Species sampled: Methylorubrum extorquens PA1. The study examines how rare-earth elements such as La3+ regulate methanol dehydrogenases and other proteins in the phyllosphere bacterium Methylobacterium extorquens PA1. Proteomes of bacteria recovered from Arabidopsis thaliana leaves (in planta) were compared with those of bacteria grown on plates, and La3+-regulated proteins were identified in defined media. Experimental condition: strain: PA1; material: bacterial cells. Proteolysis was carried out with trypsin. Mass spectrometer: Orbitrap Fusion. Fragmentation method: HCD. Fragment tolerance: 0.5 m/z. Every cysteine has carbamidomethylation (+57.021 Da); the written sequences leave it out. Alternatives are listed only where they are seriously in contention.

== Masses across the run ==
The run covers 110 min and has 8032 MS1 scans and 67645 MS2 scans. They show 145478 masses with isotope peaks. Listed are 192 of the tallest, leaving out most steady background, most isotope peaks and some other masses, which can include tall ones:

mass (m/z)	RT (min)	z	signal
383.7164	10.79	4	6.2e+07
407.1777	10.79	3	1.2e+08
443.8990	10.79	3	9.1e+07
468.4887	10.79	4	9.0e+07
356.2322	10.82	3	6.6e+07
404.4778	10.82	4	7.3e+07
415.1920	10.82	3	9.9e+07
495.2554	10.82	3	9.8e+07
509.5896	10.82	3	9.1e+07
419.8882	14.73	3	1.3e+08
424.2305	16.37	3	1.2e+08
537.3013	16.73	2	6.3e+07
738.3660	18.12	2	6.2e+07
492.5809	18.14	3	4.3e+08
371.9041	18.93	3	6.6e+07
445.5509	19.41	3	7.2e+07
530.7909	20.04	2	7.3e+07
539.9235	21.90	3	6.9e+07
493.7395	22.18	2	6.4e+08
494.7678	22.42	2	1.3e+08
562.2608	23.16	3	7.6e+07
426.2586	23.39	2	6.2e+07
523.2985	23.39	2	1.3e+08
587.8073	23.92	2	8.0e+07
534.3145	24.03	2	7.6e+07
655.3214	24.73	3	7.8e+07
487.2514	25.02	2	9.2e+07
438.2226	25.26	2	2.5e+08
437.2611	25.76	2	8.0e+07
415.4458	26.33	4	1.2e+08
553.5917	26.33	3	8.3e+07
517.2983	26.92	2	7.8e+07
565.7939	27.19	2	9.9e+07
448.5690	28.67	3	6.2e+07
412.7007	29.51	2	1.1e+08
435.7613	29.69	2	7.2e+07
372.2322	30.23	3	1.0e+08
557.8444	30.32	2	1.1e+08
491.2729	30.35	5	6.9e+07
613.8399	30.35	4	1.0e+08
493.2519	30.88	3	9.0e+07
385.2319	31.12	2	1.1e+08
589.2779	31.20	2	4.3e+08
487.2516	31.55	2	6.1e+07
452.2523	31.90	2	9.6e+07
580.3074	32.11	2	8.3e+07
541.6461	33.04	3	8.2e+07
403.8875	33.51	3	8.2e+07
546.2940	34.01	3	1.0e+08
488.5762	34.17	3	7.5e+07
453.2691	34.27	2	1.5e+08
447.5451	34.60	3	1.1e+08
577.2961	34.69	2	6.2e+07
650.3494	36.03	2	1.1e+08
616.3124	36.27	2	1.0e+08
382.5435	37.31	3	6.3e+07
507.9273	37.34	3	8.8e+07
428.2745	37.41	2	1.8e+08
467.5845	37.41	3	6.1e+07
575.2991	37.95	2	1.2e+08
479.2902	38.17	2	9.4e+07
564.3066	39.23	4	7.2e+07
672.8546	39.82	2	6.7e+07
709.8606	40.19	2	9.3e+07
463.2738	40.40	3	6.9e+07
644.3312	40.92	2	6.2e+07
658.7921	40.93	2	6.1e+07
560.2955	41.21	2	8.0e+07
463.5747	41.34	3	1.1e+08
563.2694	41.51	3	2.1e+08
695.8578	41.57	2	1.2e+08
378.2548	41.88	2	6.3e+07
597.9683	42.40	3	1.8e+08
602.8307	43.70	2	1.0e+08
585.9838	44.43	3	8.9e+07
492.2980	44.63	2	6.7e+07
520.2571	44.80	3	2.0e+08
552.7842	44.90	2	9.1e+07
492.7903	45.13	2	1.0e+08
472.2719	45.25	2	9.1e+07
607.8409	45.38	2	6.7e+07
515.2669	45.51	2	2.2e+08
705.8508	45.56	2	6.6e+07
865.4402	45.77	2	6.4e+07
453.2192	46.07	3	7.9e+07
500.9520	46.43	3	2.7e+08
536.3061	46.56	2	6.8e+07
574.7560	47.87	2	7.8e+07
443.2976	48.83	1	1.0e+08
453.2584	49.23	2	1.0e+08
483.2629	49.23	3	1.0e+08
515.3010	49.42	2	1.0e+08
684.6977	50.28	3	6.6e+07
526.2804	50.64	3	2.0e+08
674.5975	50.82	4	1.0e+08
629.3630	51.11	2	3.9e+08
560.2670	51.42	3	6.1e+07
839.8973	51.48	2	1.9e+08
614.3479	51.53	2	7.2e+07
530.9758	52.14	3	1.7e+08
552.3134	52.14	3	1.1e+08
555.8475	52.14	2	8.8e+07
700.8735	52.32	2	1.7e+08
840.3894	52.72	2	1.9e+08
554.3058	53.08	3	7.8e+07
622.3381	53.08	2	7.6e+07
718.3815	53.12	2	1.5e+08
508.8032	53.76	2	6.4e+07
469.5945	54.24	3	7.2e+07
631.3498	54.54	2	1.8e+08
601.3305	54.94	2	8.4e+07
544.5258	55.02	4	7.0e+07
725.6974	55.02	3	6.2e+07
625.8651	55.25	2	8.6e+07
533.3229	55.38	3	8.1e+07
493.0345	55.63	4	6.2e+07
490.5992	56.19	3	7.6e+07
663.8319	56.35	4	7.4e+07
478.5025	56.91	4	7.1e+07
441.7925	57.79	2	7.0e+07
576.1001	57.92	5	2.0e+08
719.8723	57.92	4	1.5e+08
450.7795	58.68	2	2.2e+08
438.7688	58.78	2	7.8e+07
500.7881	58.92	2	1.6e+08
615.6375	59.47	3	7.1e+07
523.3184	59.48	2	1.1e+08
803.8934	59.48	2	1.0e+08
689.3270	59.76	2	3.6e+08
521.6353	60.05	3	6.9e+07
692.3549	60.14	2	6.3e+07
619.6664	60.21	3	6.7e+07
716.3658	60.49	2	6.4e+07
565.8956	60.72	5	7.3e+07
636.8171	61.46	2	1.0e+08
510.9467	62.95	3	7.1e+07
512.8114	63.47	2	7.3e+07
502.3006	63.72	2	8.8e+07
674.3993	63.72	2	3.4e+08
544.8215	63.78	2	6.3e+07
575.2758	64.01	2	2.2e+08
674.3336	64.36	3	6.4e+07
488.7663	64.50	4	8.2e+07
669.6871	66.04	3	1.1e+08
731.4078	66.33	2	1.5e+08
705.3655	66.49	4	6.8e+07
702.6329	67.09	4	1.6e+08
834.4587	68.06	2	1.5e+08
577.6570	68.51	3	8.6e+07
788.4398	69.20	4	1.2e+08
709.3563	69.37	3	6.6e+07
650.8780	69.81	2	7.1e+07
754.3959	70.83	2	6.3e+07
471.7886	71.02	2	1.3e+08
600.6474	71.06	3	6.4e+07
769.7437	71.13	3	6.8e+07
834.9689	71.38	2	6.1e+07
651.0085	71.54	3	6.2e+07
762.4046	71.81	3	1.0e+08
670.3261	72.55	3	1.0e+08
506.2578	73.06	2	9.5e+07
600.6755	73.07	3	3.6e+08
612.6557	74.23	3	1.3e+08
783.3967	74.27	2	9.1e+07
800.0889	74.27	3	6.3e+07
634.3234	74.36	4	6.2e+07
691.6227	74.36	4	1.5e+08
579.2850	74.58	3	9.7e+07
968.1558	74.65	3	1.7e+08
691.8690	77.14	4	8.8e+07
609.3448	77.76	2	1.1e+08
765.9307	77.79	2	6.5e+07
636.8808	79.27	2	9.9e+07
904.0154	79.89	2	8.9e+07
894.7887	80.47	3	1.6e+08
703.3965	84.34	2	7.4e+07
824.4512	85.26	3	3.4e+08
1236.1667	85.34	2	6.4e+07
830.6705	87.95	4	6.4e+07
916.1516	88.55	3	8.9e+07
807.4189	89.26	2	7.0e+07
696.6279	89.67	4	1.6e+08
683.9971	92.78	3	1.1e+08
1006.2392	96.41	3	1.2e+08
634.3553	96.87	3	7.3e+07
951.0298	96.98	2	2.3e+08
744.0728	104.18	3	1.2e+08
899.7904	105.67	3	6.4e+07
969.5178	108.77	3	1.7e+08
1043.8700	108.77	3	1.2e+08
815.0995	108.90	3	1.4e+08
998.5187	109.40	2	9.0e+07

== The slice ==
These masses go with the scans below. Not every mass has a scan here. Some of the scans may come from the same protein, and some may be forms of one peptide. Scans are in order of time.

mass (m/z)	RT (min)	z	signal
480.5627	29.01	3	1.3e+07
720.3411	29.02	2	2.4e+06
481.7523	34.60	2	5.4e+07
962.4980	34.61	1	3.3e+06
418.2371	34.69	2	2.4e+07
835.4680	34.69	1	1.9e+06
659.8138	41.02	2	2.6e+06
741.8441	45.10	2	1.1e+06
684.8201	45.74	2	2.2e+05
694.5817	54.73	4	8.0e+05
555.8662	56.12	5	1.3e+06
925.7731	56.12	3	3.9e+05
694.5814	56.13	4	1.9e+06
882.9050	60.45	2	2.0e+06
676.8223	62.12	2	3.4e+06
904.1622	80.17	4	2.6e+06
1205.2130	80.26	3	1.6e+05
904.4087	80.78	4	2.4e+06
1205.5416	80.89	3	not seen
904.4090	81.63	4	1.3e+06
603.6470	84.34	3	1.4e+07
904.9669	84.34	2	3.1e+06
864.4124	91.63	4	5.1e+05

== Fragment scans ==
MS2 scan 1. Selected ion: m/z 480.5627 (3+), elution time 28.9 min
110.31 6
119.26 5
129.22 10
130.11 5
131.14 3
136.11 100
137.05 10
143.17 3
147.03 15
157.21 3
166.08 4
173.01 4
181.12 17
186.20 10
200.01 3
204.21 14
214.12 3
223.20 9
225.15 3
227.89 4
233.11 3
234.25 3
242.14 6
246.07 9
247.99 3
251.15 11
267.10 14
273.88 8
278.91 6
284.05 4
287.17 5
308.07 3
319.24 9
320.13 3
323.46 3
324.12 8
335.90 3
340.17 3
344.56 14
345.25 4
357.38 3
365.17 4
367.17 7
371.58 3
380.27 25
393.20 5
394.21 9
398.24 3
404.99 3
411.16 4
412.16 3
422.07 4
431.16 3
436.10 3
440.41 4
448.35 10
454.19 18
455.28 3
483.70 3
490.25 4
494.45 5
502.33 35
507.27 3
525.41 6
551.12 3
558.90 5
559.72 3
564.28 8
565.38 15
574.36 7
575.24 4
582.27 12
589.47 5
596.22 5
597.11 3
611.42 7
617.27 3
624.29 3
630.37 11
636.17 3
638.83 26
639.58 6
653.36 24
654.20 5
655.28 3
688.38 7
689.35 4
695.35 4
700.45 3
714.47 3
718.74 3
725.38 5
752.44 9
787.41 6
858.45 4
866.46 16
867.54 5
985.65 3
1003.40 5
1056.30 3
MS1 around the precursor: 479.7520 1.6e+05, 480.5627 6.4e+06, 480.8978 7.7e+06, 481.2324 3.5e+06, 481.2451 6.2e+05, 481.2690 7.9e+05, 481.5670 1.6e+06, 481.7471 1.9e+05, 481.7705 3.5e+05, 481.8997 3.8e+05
Best match: YCIHNVAQSYGK (very high)
From: Glutamine synthetase (glnA, A0A1S1P5A7, Methylorubrum extorquens)
Explained peaks: Imm-Y = 136.11, y9++ = 502.33, y6 = 653.36, y4 = 454.19, y8 = 866.46, y1 = 147.03, y5-NH3 = 565.38, y2 = 204.21, b5++ = 344.56, y5 = 582.27, y1-H2O = 129.22, y2-H2O = 186.20, b6++ = 394.21, y7 = 752.44, b2 = 324.12, y5-H2O = 564.28, b5 = 688.38, y3 = 367.17, b4 = 574.36, b6 = 787.41, y8 M+1 = 867.54, y10++ = 558.90, y6 M+1 = 654.20, b5 M+1 = 689.35, b7 = 858.45, y4 M+1 = 455.28

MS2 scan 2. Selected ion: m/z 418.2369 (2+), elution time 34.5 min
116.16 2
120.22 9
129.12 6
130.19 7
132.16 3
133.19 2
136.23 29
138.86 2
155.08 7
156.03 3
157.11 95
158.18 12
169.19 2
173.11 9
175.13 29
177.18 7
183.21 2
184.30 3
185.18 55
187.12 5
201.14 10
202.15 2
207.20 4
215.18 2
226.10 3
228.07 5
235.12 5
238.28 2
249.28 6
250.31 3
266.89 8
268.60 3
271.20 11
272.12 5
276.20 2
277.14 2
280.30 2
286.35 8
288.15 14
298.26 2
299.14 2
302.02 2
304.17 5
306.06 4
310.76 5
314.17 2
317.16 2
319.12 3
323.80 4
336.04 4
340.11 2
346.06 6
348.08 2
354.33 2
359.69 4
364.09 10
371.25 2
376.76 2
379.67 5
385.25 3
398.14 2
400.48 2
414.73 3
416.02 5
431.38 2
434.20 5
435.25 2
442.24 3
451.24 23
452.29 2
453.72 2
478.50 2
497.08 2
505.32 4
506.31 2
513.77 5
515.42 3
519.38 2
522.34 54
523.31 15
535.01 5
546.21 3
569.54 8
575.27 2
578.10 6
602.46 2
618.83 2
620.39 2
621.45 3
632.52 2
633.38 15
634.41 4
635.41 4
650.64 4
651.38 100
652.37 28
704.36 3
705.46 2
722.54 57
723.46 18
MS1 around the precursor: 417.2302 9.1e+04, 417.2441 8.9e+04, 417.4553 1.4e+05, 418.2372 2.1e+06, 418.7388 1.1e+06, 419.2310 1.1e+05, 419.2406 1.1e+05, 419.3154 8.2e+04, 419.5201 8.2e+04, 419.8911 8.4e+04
Best match: LAEAYLR (very high)
From: Glutamine synthetase (glnA, A0A1S1P5A7, Methylorubrum extorquens)
Explained peaks: y5 = 651.38, a2 = 157.11, y6 = 722.54, b2 = 185.18, y4 = 522.34, y1 = 175.13, Imm-Y = 136.23, y5 M+1 = 652.37, y3 = 451.24, y6 M+1 = 723.46, y5-H2O or a6 = 633.38, y4 M+1 = 523.31, y2 = 288.15, y2-NH3 = 271.20, y4-NH3 = 505.32, b4 = 385.25, y6-H2O = 704.36, b3 = 314.17, y3 M+1 = 452.29

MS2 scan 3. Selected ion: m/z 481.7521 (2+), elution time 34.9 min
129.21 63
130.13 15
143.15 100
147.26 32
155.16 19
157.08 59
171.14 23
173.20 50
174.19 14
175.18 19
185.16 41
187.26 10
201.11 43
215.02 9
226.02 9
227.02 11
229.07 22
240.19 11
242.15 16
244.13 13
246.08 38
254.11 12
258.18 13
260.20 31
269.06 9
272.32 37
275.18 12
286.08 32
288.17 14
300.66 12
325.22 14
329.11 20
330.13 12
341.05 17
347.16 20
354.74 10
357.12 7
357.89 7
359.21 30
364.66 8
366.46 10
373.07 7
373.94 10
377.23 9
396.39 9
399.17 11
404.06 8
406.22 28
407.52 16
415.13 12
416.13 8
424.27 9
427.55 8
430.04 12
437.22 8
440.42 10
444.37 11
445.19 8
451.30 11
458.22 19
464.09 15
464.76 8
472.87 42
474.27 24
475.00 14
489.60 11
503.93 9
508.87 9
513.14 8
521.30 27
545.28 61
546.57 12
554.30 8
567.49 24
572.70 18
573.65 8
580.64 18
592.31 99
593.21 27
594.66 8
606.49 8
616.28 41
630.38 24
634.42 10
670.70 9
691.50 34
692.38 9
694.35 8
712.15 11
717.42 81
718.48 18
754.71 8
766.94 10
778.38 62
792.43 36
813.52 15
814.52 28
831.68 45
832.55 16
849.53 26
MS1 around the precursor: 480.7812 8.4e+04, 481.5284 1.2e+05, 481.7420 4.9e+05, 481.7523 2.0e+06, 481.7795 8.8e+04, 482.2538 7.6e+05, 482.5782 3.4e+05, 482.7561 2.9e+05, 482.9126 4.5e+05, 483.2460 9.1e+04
Best match: MNTAADVLK (very high)
From: Glutamine synthetase (glnA, A0A1S1P5A7, Methylorubrum extorquens)
Explained peaks: y7 = 717.42, y1-H2O = 129.21, y5 = 545.28, y8 = 831.68, p-H2O++ = 472.87, y6 = 616.28, b2 = 246.08, y1 = 147.26, y2 = 260.20, y3 = 359.21, y4 = 474.27, b2-NH3 = 229.07, b3-H2O = 329.11, b3 = 347.16, y7 M+1 = 718.48, y2-H2O = 242.15, y8 M+1 = 832.55

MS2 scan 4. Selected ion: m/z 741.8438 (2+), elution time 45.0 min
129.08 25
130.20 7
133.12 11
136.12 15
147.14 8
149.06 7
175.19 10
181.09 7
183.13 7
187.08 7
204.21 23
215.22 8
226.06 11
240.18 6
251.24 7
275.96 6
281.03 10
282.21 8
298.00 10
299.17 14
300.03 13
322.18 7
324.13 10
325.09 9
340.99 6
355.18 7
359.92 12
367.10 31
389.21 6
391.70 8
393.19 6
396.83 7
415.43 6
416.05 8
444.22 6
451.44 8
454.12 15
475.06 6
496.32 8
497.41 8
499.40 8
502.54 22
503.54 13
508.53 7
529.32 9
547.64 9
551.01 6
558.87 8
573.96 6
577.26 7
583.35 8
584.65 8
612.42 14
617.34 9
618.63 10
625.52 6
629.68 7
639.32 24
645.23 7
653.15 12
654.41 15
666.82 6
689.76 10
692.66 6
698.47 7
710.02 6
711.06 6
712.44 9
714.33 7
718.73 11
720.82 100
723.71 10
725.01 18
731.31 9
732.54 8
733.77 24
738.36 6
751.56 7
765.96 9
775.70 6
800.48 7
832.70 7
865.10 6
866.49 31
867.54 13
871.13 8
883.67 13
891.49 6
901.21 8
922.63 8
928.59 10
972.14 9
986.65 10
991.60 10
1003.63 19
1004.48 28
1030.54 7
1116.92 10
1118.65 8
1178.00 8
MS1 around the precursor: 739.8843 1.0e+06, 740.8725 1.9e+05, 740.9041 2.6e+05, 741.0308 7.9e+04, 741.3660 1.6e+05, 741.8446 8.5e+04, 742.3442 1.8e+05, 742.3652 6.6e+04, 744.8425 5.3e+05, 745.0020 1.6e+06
Relative to scan 1, this peptide measures about 43.01 Da heavier. The peaks in common include scan 1's y1, y2, y4, y6, y8 and y9++. Shifted by that mass: scan 1's b4 to 617.34, b5 to 731.31, b7 to 901.21.
Best match: [Carbamyl]-YCIHNVAQSYGK (moderate)
From: Glutamine synthetase (glnA, A0A1S1P5A7, Methylorubrum extorquens), if the peptide is right
Explained peaks: y8 = 866.49, y3 or b2 = 367.10, y1-H2O = 129.08, y2 = 204.21, y9++ = 502.54, y9 = 1003.63, Imm-Y = 136.12, y4 = 454.12, y8 M+1 = 867.54, y6 = 653.15, b4 = 617.34, b5 = 731.31, b7 = 901.21, y1 = 147.14, y2-NH3 = 187.08, b5-NH3 = 714.33

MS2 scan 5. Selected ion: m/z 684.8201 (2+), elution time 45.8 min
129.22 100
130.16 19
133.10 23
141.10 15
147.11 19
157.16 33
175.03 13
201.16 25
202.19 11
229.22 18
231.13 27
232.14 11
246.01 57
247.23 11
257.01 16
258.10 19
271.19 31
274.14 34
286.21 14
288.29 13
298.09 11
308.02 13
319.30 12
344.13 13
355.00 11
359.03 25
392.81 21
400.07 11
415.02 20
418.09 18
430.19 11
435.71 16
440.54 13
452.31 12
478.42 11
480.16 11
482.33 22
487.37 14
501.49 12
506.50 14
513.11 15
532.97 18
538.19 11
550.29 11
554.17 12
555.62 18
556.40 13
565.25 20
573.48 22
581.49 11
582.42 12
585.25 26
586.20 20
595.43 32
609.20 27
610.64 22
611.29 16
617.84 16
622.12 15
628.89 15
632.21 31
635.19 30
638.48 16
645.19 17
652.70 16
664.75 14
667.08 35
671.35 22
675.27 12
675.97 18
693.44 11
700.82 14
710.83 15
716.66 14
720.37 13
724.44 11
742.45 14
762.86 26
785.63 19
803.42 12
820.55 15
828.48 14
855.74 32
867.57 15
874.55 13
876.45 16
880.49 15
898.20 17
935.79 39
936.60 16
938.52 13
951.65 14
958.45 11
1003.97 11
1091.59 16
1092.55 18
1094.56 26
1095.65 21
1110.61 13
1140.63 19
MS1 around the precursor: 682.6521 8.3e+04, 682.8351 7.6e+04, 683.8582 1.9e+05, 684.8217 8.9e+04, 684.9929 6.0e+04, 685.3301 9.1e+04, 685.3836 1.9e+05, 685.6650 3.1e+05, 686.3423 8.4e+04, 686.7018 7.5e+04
Best match: GEMLAAM[Oxidation]QSMGVK (moderate) / GEMLAAMQSM[Oxidation]GVK (very low)
From: Glutamine synthetase (glnA, A0A1S1P5A7, Methylorubrum extorquens)
Explained peaks (top candidate): y1-H2O = 129.22, y2 = 246.01, b9 = 935.79, b6 = 573.48, y1 = 147.11, p-H2O++ = 675.97, b9 M+1 = 936.60, y8 = 867.57, b7 = 720.37, y9 = 938.52

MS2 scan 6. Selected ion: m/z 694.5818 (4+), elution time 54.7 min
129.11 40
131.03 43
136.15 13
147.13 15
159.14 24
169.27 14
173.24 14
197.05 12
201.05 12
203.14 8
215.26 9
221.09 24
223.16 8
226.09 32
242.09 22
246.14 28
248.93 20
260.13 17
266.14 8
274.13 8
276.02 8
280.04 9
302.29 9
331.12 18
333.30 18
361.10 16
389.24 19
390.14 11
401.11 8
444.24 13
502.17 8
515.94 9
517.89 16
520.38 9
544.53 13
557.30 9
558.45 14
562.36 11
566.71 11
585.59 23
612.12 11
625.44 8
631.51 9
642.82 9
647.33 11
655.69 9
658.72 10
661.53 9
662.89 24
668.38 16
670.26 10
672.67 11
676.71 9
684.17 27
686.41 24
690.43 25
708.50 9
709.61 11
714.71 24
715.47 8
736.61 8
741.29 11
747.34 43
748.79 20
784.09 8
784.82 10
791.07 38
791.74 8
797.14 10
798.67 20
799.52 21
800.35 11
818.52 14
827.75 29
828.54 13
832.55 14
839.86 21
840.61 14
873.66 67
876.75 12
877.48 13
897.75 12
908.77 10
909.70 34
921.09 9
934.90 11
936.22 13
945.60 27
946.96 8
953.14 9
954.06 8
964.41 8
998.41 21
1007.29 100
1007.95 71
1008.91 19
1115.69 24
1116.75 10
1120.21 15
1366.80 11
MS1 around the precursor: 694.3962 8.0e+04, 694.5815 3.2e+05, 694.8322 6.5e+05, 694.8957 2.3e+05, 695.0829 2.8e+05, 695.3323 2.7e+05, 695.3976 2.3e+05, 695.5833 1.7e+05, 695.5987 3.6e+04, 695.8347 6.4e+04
Best match: SATFMPKPVYGDN[Deamidated]GSGMHVHQSIWK (moderate)
From: Glutamine synthetase (glnA, A0A1S1P5A7, Methylorubrum extorquens), if the peptide is right
Explained peaks: y18++ = 1007.29, a2 = 131.03, y1-H2O = 129.11, y15++ = 827.75, y12++ = 684.17, b3-H2O = 242.09, b4-H2O = 389.24, y2 = 333.30, b3 = 260.13, y1 = 147.13, Imm-Y = 136.15, y12 = 1366.80, y5 = 661.53

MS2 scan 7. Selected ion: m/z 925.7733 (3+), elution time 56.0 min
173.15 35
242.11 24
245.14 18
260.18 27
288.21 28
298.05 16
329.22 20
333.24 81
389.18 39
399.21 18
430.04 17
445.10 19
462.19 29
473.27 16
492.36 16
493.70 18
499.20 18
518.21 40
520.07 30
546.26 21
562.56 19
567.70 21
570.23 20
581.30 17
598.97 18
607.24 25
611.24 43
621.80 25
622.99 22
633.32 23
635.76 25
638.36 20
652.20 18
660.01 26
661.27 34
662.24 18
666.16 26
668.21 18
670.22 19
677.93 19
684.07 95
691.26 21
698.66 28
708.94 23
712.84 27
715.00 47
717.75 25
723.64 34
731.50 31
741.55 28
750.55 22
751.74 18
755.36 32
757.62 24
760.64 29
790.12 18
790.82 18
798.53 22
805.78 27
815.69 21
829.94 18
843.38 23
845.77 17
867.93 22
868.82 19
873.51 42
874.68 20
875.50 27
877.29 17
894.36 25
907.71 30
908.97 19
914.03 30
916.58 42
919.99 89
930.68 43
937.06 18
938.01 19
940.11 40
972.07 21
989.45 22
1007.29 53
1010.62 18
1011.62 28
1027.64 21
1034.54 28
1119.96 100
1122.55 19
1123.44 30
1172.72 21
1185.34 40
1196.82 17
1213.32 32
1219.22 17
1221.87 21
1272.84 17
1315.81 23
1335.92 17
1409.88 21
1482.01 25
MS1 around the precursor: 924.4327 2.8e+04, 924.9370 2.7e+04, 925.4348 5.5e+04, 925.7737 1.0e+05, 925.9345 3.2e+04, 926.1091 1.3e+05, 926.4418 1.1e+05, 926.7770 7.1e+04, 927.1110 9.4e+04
Best match: SATFMPKPVYGDN[Deamidated]GSGMHVHQSIWK (high)
From: Glutamine synthetase (glnA, A0A1S1P5A7, Methylorubrum extorquens)
Explained peaks: y20++ = 1119.96, y12++ = 684.07, p-H2O+++ = 919.99, y2 = 333.24, y18++ = 1007.29, y23+++ = 873.51, y21++ = 1185.34, b18++ = 940.11, b4-H2O = 389.18, y5 = 661.27, y8 = 1034.54, y13++ = 741.55, b3 = 260.18, b16++ = 805.78, b3-H2O = 242.11, b8-NH3 = 843.38, y6 = 798.53, b19++ = 989.45, b10 = 1122.55, y16++ = 908.97, y5 M+1 = 662.24

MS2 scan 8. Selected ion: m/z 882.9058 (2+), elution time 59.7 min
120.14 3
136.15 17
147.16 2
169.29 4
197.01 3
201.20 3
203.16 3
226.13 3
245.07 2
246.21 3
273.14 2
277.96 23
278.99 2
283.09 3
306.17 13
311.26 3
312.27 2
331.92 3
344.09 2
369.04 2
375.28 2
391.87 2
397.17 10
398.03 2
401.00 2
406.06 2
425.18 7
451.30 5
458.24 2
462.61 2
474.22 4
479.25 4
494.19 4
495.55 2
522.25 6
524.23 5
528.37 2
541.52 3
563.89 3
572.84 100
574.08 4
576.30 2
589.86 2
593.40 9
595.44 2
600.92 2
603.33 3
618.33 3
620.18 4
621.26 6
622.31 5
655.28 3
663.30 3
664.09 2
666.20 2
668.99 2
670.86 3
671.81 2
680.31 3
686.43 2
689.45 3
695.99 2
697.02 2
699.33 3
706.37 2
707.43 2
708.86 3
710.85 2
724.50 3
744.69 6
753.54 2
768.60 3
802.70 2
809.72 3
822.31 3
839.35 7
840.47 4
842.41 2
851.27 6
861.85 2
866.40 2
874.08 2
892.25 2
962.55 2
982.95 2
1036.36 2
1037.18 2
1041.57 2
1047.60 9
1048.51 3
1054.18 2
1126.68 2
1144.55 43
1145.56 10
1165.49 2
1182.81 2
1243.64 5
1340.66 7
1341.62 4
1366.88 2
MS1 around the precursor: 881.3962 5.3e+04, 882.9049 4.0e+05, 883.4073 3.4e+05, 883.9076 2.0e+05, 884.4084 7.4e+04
Best match: GGYFPVPPQDSAQDMR (very high)
From: Glutamine synthetase (glnA, A0A1S1P5A7, Methylorubrum extorquens)
Explained peaks: y10++ = 572.84, y10 = 1144.55, b3 = 277.96, Imm-Y = 136.15, y2 = 306.17, a4 = 397.17, b11 = 1145.56, a6 = 593.40, y9 = 1047.60, b4 = 425.18, y12 = 1340.66, b6 = 621.26, b5 = 522.25, y11 = 1243.64, y9++ = 524.23, a5 = 494.19, y5 = 620.18, y12 M+1 = 1341.62, y12++ = 670.86, y7 = 822.31, Imm-F = 120.14, y9 M+1 = 1048.51

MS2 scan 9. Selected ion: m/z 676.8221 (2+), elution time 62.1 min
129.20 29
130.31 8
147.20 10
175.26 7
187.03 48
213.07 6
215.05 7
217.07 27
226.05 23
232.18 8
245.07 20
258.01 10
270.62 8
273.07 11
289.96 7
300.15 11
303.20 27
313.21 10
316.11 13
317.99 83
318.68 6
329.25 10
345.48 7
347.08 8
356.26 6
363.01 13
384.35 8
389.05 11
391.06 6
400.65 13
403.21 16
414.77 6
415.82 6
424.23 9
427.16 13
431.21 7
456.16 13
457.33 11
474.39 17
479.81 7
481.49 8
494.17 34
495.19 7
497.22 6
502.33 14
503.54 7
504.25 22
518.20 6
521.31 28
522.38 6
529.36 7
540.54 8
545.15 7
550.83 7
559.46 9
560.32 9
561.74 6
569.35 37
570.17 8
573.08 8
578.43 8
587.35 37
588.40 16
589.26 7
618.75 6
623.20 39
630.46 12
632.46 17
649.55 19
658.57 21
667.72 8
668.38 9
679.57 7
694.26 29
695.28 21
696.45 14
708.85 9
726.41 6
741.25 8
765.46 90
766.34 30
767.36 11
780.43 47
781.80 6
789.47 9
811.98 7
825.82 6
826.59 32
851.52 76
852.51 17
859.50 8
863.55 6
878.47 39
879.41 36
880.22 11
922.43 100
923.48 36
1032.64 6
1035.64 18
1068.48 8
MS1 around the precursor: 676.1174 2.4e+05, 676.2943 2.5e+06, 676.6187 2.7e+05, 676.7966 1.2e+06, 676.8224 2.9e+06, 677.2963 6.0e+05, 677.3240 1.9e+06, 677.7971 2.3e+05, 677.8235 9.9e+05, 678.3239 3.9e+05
Best match: GEMLAAMQSMGVK (very high)
From: Glutamine synthetase (glnA, A0A1S1P5A7, Methylorubrum extorquens)
Explained peaks: y9 = 922.43, b3 = 317.99, y8 = 851.52, b2 = 187.03, y7 = 780.43, y9 M+1 = 923.48, y5 = 521.31, y3 = 303.20, y5-NH3 = 504.25, y10 = 1035.64, y8 M+1 = 852.51, a4 = 403.21, b5 = 502.33, b3-H2O = 300.15, y1 = 147.20, b4 = 431.21, y5 M+1 = 522.38

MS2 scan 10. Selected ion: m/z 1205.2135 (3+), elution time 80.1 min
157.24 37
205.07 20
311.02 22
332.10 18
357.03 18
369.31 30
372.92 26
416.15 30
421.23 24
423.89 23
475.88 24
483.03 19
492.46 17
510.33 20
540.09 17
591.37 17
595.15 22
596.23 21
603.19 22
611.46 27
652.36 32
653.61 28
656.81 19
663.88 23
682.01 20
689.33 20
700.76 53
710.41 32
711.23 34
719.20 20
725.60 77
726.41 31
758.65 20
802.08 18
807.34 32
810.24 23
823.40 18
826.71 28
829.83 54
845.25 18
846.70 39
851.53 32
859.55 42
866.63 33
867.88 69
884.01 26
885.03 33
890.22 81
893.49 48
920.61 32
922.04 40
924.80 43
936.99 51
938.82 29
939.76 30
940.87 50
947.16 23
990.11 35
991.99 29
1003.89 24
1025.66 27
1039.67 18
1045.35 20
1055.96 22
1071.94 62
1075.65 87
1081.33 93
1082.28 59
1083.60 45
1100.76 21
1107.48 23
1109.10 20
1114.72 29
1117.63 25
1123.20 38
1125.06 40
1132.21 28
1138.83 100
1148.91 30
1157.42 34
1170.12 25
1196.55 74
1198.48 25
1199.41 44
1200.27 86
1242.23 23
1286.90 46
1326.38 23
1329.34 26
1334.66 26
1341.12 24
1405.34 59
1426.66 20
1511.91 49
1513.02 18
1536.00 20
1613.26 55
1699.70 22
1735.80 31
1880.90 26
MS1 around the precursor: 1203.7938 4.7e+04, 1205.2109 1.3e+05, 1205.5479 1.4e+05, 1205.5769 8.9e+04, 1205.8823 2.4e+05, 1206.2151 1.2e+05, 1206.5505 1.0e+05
Best match: FGADPYHTGFQLDSTELPTNGFTDYEGGNLGHR (high)
From: Glutamine synthetase (glnA, A0A1S1P5A7, Methylorubrum extorquens)
Explained peaks: y24+++ = 890.22, b13++ = 725.60, y16++ = 867.88, b17++ = 940.87, p-H2O+++ = 1199.41, y17++ = 924.80, b21++ = 1125.06, y7 = 710.41, y3 = 369.31, b11++ = 611.46, b12 or y24++ = 1334.66, b16++ = 884.01, b22++ = 1198.48, y10 = 1117.63, b2 = 205.07, y19++ or b19++ = 1039.67

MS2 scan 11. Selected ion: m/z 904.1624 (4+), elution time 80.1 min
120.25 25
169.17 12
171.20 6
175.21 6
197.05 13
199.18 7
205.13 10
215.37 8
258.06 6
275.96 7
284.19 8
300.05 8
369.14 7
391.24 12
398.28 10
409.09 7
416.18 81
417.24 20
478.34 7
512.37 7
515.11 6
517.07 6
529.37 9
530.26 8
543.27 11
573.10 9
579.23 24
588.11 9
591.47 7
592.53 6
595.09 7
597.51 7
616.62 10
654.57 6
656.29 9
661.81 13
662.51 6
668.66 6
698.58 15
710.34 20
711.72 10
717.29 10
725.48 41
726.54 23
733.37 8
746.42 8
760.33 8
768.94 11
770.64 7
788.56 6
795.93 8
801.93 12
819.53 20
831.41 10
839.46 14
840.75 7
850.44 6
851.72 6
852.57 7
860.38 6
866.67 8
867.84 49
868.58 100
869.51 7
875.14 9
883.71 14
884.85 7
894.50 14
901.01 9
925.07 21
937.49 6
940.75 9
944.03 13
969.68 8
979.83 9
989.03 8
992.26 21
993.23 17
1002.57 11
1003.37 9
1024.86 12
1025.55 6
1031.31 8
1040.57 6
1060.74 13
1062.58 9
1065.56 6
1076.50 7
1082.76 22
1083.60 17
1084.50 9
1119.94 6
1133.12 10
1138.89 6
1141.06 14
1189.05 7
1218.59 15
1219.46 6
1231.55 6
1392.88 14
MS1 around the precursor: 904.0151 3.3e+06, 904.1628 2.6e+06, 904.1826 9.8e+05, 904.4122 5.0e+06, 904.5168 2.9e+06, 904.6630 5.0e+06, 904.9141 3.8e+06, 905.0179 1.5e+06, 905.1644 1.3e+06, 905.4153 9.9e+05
The same neutral mass as scan 10, in a different charge state and at about the same time. Recurring here: scan 10's b2, b13++, b17++, y3, y7 and y16++.
Best match: FGADPYHTGFQLDSTELPTNGFTDYEGGNLGHR (very high)
From: Glutamine synthetase (glnA, A0A1S1P5A7, Methylorubrum extorquens)
Explained peaks: y16++ = 867.84, b13++ = 725.48, Imm-F = 120.25, y16+++ or y5-NH3 = 579.23, b15++ or y15++ = 819.53, y7 = 710.34, y11 = 1218.59, y8 = 839.46, b4 = 391.24, b14++ or y14++ = 768.94, y9 = 1002.57, b2 = 205.13, b16-H2O++ = 875.14, b17++ = 940.75, y9 M+1 = 1003.37, y18++ or b18++ = 989.03, b3 = 275.96, y3 = 369.14, y1 = 175.21, b7 = 788.56, y11 M+1 = 1219.46, b3-H2O = 258.06

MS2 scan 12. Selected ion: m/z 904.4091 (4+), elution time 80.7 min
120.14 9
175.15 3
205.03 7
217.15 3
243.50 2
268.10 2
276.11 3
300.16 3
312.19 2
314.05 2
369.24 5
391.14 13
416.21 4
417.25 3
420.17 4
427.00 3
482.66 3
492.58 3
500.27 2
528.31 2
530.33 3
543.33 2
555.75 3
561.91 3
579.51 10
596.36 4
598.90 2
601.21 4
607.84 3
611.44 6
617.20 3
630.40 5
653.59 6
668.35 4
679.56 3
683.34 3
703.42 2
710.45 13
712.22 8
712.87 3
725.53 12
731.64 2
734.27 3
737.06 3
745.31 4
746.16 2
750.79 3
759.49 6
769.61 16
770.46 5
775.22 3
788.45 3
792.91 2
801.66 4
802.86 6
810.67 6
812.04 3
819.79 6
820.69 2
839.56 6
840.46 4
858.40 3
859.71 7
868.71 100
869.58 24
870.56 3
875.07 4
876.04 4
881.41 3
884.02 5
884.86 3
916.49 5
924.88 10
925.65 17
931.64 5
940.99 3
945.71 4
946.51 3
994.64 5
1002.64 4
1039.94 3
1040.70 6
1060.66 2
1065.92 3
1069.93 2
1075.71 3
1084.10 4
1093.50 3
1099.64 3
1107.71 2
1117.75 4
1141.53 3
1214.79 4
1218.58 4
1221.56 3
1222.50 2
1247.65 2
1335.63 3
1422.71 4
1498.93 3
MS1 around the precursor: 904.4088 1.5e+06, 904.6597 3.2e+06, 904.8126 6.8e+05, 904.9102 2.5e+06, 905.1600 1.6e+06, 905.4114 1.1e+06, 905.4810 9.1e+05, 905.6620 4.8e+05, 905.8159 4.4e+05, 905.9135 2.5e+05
Against scan 11, the neutral mass is about 0.99 Da heavier. Recurring here: scan 11's b7, b13++, y1, y3, y7, y8, y9 and y11.
Best match: FGADPYHTGFQLDSTELPTN[Deamidated]GFTDYEGGNLGHR (high)
From: Glutamine synthetase (glnA, A0A1S1P5A7, Methylorubrum extorquens)
Explained peaks: y16++ = 868.71, y14++ = 769.61, y7 = 710.45, b4 = 391.14, b13++ = 725.53, y17++ = 924.88, y16+++ or y5-NH3 = 579.51, Imm-F = 120.14, b2 = 205.03, y8 = 839.56, y3 = 369.24, y9 = 1002.64, y13 = 1422.71, y5 = 596.36, y11 = 1218.58, y8 M+1 = 840.46, b7 = 788.45, b3 = 276.11, b11 = 1221.56, b10 = 1093.50, y1 = 175.15, y2 = 312.19, b11 M+1 = 1222.50

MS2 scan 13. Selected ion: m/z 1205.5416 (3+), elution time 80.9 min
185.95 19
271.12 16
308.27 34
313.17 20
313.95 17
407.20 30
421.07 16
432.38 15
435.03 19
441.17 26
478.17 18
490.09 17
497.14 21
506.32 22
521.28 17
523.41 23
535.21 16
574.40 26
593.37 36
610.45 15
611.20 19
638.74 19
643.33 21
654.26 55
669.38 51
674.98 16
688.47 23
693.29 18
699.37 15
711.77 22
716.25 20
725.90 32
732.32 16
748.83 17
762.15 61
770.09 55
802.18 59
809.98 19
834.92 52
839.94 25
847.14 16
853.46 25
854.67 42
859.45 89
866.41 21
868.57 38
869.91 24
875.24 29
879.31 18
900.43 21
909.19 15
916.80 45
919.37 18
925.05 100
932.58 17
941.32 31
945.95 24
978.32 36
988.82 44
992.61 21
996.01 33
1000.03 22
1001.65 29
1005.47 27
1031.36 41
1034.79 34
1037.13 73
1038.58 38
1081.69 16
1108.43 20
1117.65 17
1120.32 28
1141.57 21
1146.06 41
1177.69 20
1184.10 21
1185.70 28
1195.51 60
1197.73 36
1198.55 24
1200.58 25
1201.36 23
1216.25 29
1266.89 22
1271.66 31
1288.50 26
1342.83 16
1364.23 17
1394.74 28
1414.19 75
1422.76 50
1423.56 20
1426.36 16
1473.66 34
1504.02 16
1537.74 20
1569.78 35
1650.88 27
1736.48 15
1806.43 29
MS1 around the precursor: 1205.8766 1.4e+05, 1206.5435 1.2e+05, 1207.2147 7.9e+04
Best match: FGADPYHTGFQLDSTELPTN[Deamidated]GFTDYEGGNLGHR (very low)
From: Glutamine synthetase (glnA, A0A1S1P5A7, Methylorubrum extorquens), if the peptide is right
Explained peaks: y17++ = 925.05, y26++ = 1414.19, y13 = 1422.76, b18++ or y27+++ = 988.82, y16++ = 868.57, y22++ = 1197.73, y11-H2O = 1200.58, y13++ = 711.77, y14 = 1537.74, y13 M+1 = 1423.56, b11++ or y17-H2O+++ = 611.20, y7-NH3 = 693.29, y10 = 1117.65

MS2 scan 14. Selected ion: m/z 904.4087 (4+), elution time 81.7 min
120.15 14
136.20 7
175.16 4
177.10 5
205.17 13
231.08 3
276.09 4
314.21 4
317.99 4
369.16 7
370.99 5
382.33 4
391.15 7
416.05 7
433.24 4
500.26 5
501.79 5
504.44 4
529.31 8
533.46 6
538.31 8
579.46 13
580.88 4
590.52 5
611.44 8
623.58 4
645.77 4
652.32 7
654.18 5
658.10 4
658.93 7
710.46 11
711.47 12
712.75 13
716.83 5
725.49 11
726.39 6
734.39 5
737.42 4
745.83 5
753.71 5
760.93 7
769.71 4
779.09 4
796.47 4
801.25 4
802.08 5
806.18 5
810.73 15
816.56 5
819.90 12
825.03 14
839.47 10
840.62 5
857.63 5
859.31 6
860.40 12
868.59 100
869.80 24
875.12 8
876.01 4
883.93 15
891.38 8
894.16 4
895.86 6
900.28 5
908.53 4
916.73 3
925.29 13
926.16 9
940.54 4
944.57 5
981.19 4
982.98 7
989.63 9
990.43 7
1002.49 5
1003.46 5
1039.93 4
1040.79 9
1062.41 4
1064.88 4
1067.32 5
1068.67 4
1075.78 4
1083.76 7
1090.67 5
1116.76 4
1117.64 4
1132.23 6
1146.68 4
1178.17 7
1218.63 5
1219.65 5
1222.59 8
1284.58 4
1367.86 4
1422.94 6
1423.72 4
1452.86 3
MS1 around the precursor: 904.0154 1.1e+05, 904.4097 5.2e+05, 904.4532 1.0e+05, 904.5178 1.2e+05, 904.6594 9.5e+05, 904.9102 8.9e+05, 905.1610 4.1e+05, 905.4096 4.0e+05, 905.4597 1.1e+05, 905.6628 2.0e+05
Same precursor as scan 12. The peaks in common include that scan's y1, y3, y7, y8, y9, y11, y16++ and y17++.
Best match: FGADPYHTGFQLDSTELPTN[Deamidated]GFTDYEGGNLGHR (high)
From: Glutamine synthetase (glnA, A0A1S1P5A7, Methylorubrum extorquens)
Explained peaks: y16++ = 868.59, b16++ = 883.93, Imm-F = 120.15, y16+++ or y5-NH3 = 579.46, y17++ = 925.29, b2 = 205.17, y7 = 710.46, b13++ = 725.49, y8 = 839.47, y18++ = 989.63, y20++ = 1083.76, y3 = 369.16, Imm-Y = 136.20, b4 = 391.15, y11 = 1218.63, y8 M+1 = 840.62, y11 M+1 = 1219.65, y9 = 1002.49, b3 = 276.09, b17++ = 940.54, y1 = 175.16

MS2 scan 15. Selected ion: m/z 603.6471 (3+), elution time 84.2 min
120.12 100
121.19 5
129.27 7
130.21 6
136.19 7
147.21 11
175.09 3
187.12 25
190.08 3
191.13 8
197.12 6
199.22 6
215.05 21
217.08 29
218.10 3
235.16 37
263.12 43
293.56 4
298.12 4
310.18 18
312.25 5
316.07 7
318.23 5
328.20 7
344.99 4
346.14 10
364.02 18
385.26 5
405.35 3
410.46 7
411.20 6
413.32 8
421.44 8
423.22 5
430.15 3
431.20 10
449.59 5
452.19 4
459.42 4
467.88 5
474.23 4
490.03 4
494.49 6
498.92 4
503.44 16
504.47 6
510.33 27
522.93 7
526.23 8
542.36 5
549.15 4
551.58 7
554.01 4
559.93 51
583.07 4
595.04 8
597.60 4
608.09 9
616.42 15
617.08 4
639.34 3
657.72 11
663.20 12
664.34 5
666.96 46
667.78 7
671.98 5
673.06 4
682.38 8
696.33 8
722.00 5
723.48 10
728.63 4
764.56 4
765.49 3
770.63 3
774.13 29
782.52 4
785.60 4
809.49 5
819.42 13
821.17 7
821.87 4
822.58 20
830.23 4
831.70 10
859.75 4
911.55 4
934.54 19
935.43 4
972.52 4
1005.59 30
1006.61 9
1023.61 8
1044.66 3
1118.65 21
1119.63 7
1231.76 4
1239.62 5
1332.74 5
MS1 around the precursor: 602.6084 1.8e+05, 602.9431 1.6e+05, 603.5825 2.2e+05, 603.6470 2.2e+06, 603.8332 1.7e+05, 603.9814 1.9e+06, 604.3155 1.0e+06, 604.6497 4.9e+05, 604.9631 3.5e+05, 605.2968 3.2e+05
Best match: FDTLTLLADHMQIYK (very high)
From: Glutamine synthetase (glnA, A0A1S1P5A7, Methylorubrum extorquens)
Explained peaks: Imm-F = 120.12, y9++ = 559.93, y11++ = 666.96, b2 = 263.12, a2 = 235.16, y8 = 1005.59, y13++ = 774.13, y9 = 1118.65, y14-H2O++ = 822.58, y7 = 934.54, y2 = 310.18, y8++ = 503.44, y10++ = 616.42, y6 = 819.42, y1 = 147.21, y14++ = 831.70, y12++ = 723.48, b3-H2O = 346.14, y8 M+1 = 1006.61, y5 = 682.38, y9 M+1 = 1119.63, Imm-Y = 136.19, y7++ = 467.88, y11 = 1332.74, y3 = 423.22, b9-H2O = 972.52, y10 = 1231.76, y7 M+1 = 935.43

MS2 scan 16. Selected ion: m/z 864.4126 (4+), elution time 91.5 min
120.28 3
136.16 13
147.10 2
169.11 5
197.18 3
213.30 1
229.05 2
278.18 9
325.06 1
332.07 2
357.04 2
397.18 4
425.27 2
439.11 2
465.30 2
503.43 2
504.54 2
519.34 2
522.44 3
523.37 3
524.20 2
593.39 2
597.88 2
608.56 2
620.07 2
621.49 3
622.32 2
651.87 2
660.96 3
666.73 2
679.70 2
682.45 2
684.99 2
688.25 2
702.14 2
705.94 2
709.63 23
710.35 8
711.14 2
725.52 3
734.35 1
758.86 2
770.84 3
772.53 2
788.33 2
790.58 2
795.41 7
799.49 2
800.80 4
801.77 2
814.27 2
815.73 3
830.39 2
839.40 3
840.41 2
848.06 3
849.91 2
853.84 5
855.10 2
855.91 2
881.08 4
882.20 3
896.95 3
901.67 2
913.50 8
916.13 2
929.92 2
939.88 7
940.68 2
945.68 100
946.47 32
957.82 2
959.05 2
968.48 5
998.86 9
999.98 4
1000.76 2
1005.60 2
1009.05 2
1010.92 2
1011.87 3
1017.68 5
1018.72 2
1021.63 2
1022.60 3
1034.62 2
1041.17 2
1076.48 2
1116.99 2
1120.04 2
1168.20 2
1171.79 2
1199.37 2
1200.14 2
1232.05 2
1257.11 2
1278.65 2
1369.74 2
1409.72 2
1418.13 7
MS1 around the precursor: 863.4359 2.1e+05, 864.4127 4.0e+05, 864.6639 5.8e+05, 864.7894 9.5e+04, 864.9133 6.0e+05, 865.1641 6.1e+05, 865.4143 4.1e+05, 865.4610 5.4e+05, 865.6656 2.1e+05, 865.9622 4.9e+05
Compared with scan 8, the neutral mass is about 1689.82 Da heavier. Shared peaks include scan 8's b3, b4 and b6.
Best match: GGYFPVPPQDSAQDMRGEMLAAMQSMGVKVEK (very high)
From: Glutamine synthetase (glnA, A0A1S1P5A7, Methylorubrum extorquens)
Explained peaks: y26+++ = 945.68, Imm-Y = 136.16, b3 = 278.18, y18++ = 998.86, Imm-F = 120.28, b6 = 621.49, y20++ = 1120.04, y16++ = 855.10, b4 = 425.27, y7-H2O = 772.53, y7 = 790.58

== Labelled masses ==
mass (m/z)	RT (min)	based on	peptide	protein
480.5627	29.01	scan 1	YCIHNVAQSYGK	glnA
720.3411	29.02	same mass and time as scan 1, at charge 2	YCIHNVAQSYGK	glnA
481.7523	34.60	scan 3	MNTAADVLK	glnA
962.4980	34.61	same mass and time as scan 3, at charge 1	MNTAADVLK	glnA
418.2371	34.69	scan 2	LAEAYLR	glnA
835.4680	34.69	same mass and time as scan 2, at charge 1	LAEAYLR	glnA
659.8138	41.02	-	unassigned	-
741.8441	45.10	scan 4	[Carbamyl]-YCIHNVAQSYGK (uncertain)	glnA, if the peptide is right
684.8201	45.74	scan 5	GEMLAAM[Oxidation]QSMGVK (site uncertain)	glnA
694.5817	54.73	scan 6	SATFMPKPVYGDN[Deamidated]GSGMHVHQSIWK (uncertain)	glnA, if the peptide is right
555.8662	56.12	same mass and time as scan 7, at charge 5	SATFMPKPVYGDN[Deamidated]GSGMHVHQSIWK	glnA
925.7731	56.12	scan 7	SATFMPKPVYGDN[Deamidated]GSGMHVHQSIWK	glnA
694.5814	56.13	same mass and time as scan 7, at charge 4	SATFMPKPVYGDN[Deamidated]GSGMHVHQSIWK	glnA
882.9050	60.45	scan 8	GGYFPVPPQDSAQDMR	glnA
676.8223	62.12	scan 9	GEMLAAMQSMGVK	glnA
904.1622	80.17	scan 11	FGADPYHTGFQLDSTELPTNGFTDYEGGNLGHR	glnA
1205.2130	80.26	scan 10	FGADPYHTGFQLDSTELPTNGFTDYEGGNLGHR	glnA
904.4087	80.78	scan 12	FGADPYHTGFQLDSTELPTN[Deamidated]GFTDYEGGNLGHR	glnA
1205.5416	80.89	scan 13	FGADPYHTGFQLDSTELPTN[Deamidated]GFTDYEGGNLGHR (only a guess)	glnA, if the peptide is right
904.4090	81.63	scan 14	FGADPYHTGFQLDSTELPTN[Deamidated]GFTDYEGGNLGHR	glnA
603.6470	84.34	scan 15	FDTLTLLADHMQIYK	glnA
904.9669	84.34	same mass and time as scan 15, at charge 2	FDTLTLLADHMQIYK	glnA
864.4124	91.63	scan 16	GGYFPVPPQDSAQDMRGEMLAAMQSMGVKVEK	glnA

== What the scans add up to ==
- Scans 1, 2, 3, 5, 7, 8, 9, 10, 11, 12, 14, 15 and 16: 9 peptides of Glutamine synthetase (glnA, A0A1S1P5A7, Methylorubrum extorquens). These scans cover residues 1-9, 112-118, 142-174, 179-210 and 226-277 of its 469 residues. Scans 4, 6 and 13 may belong here too.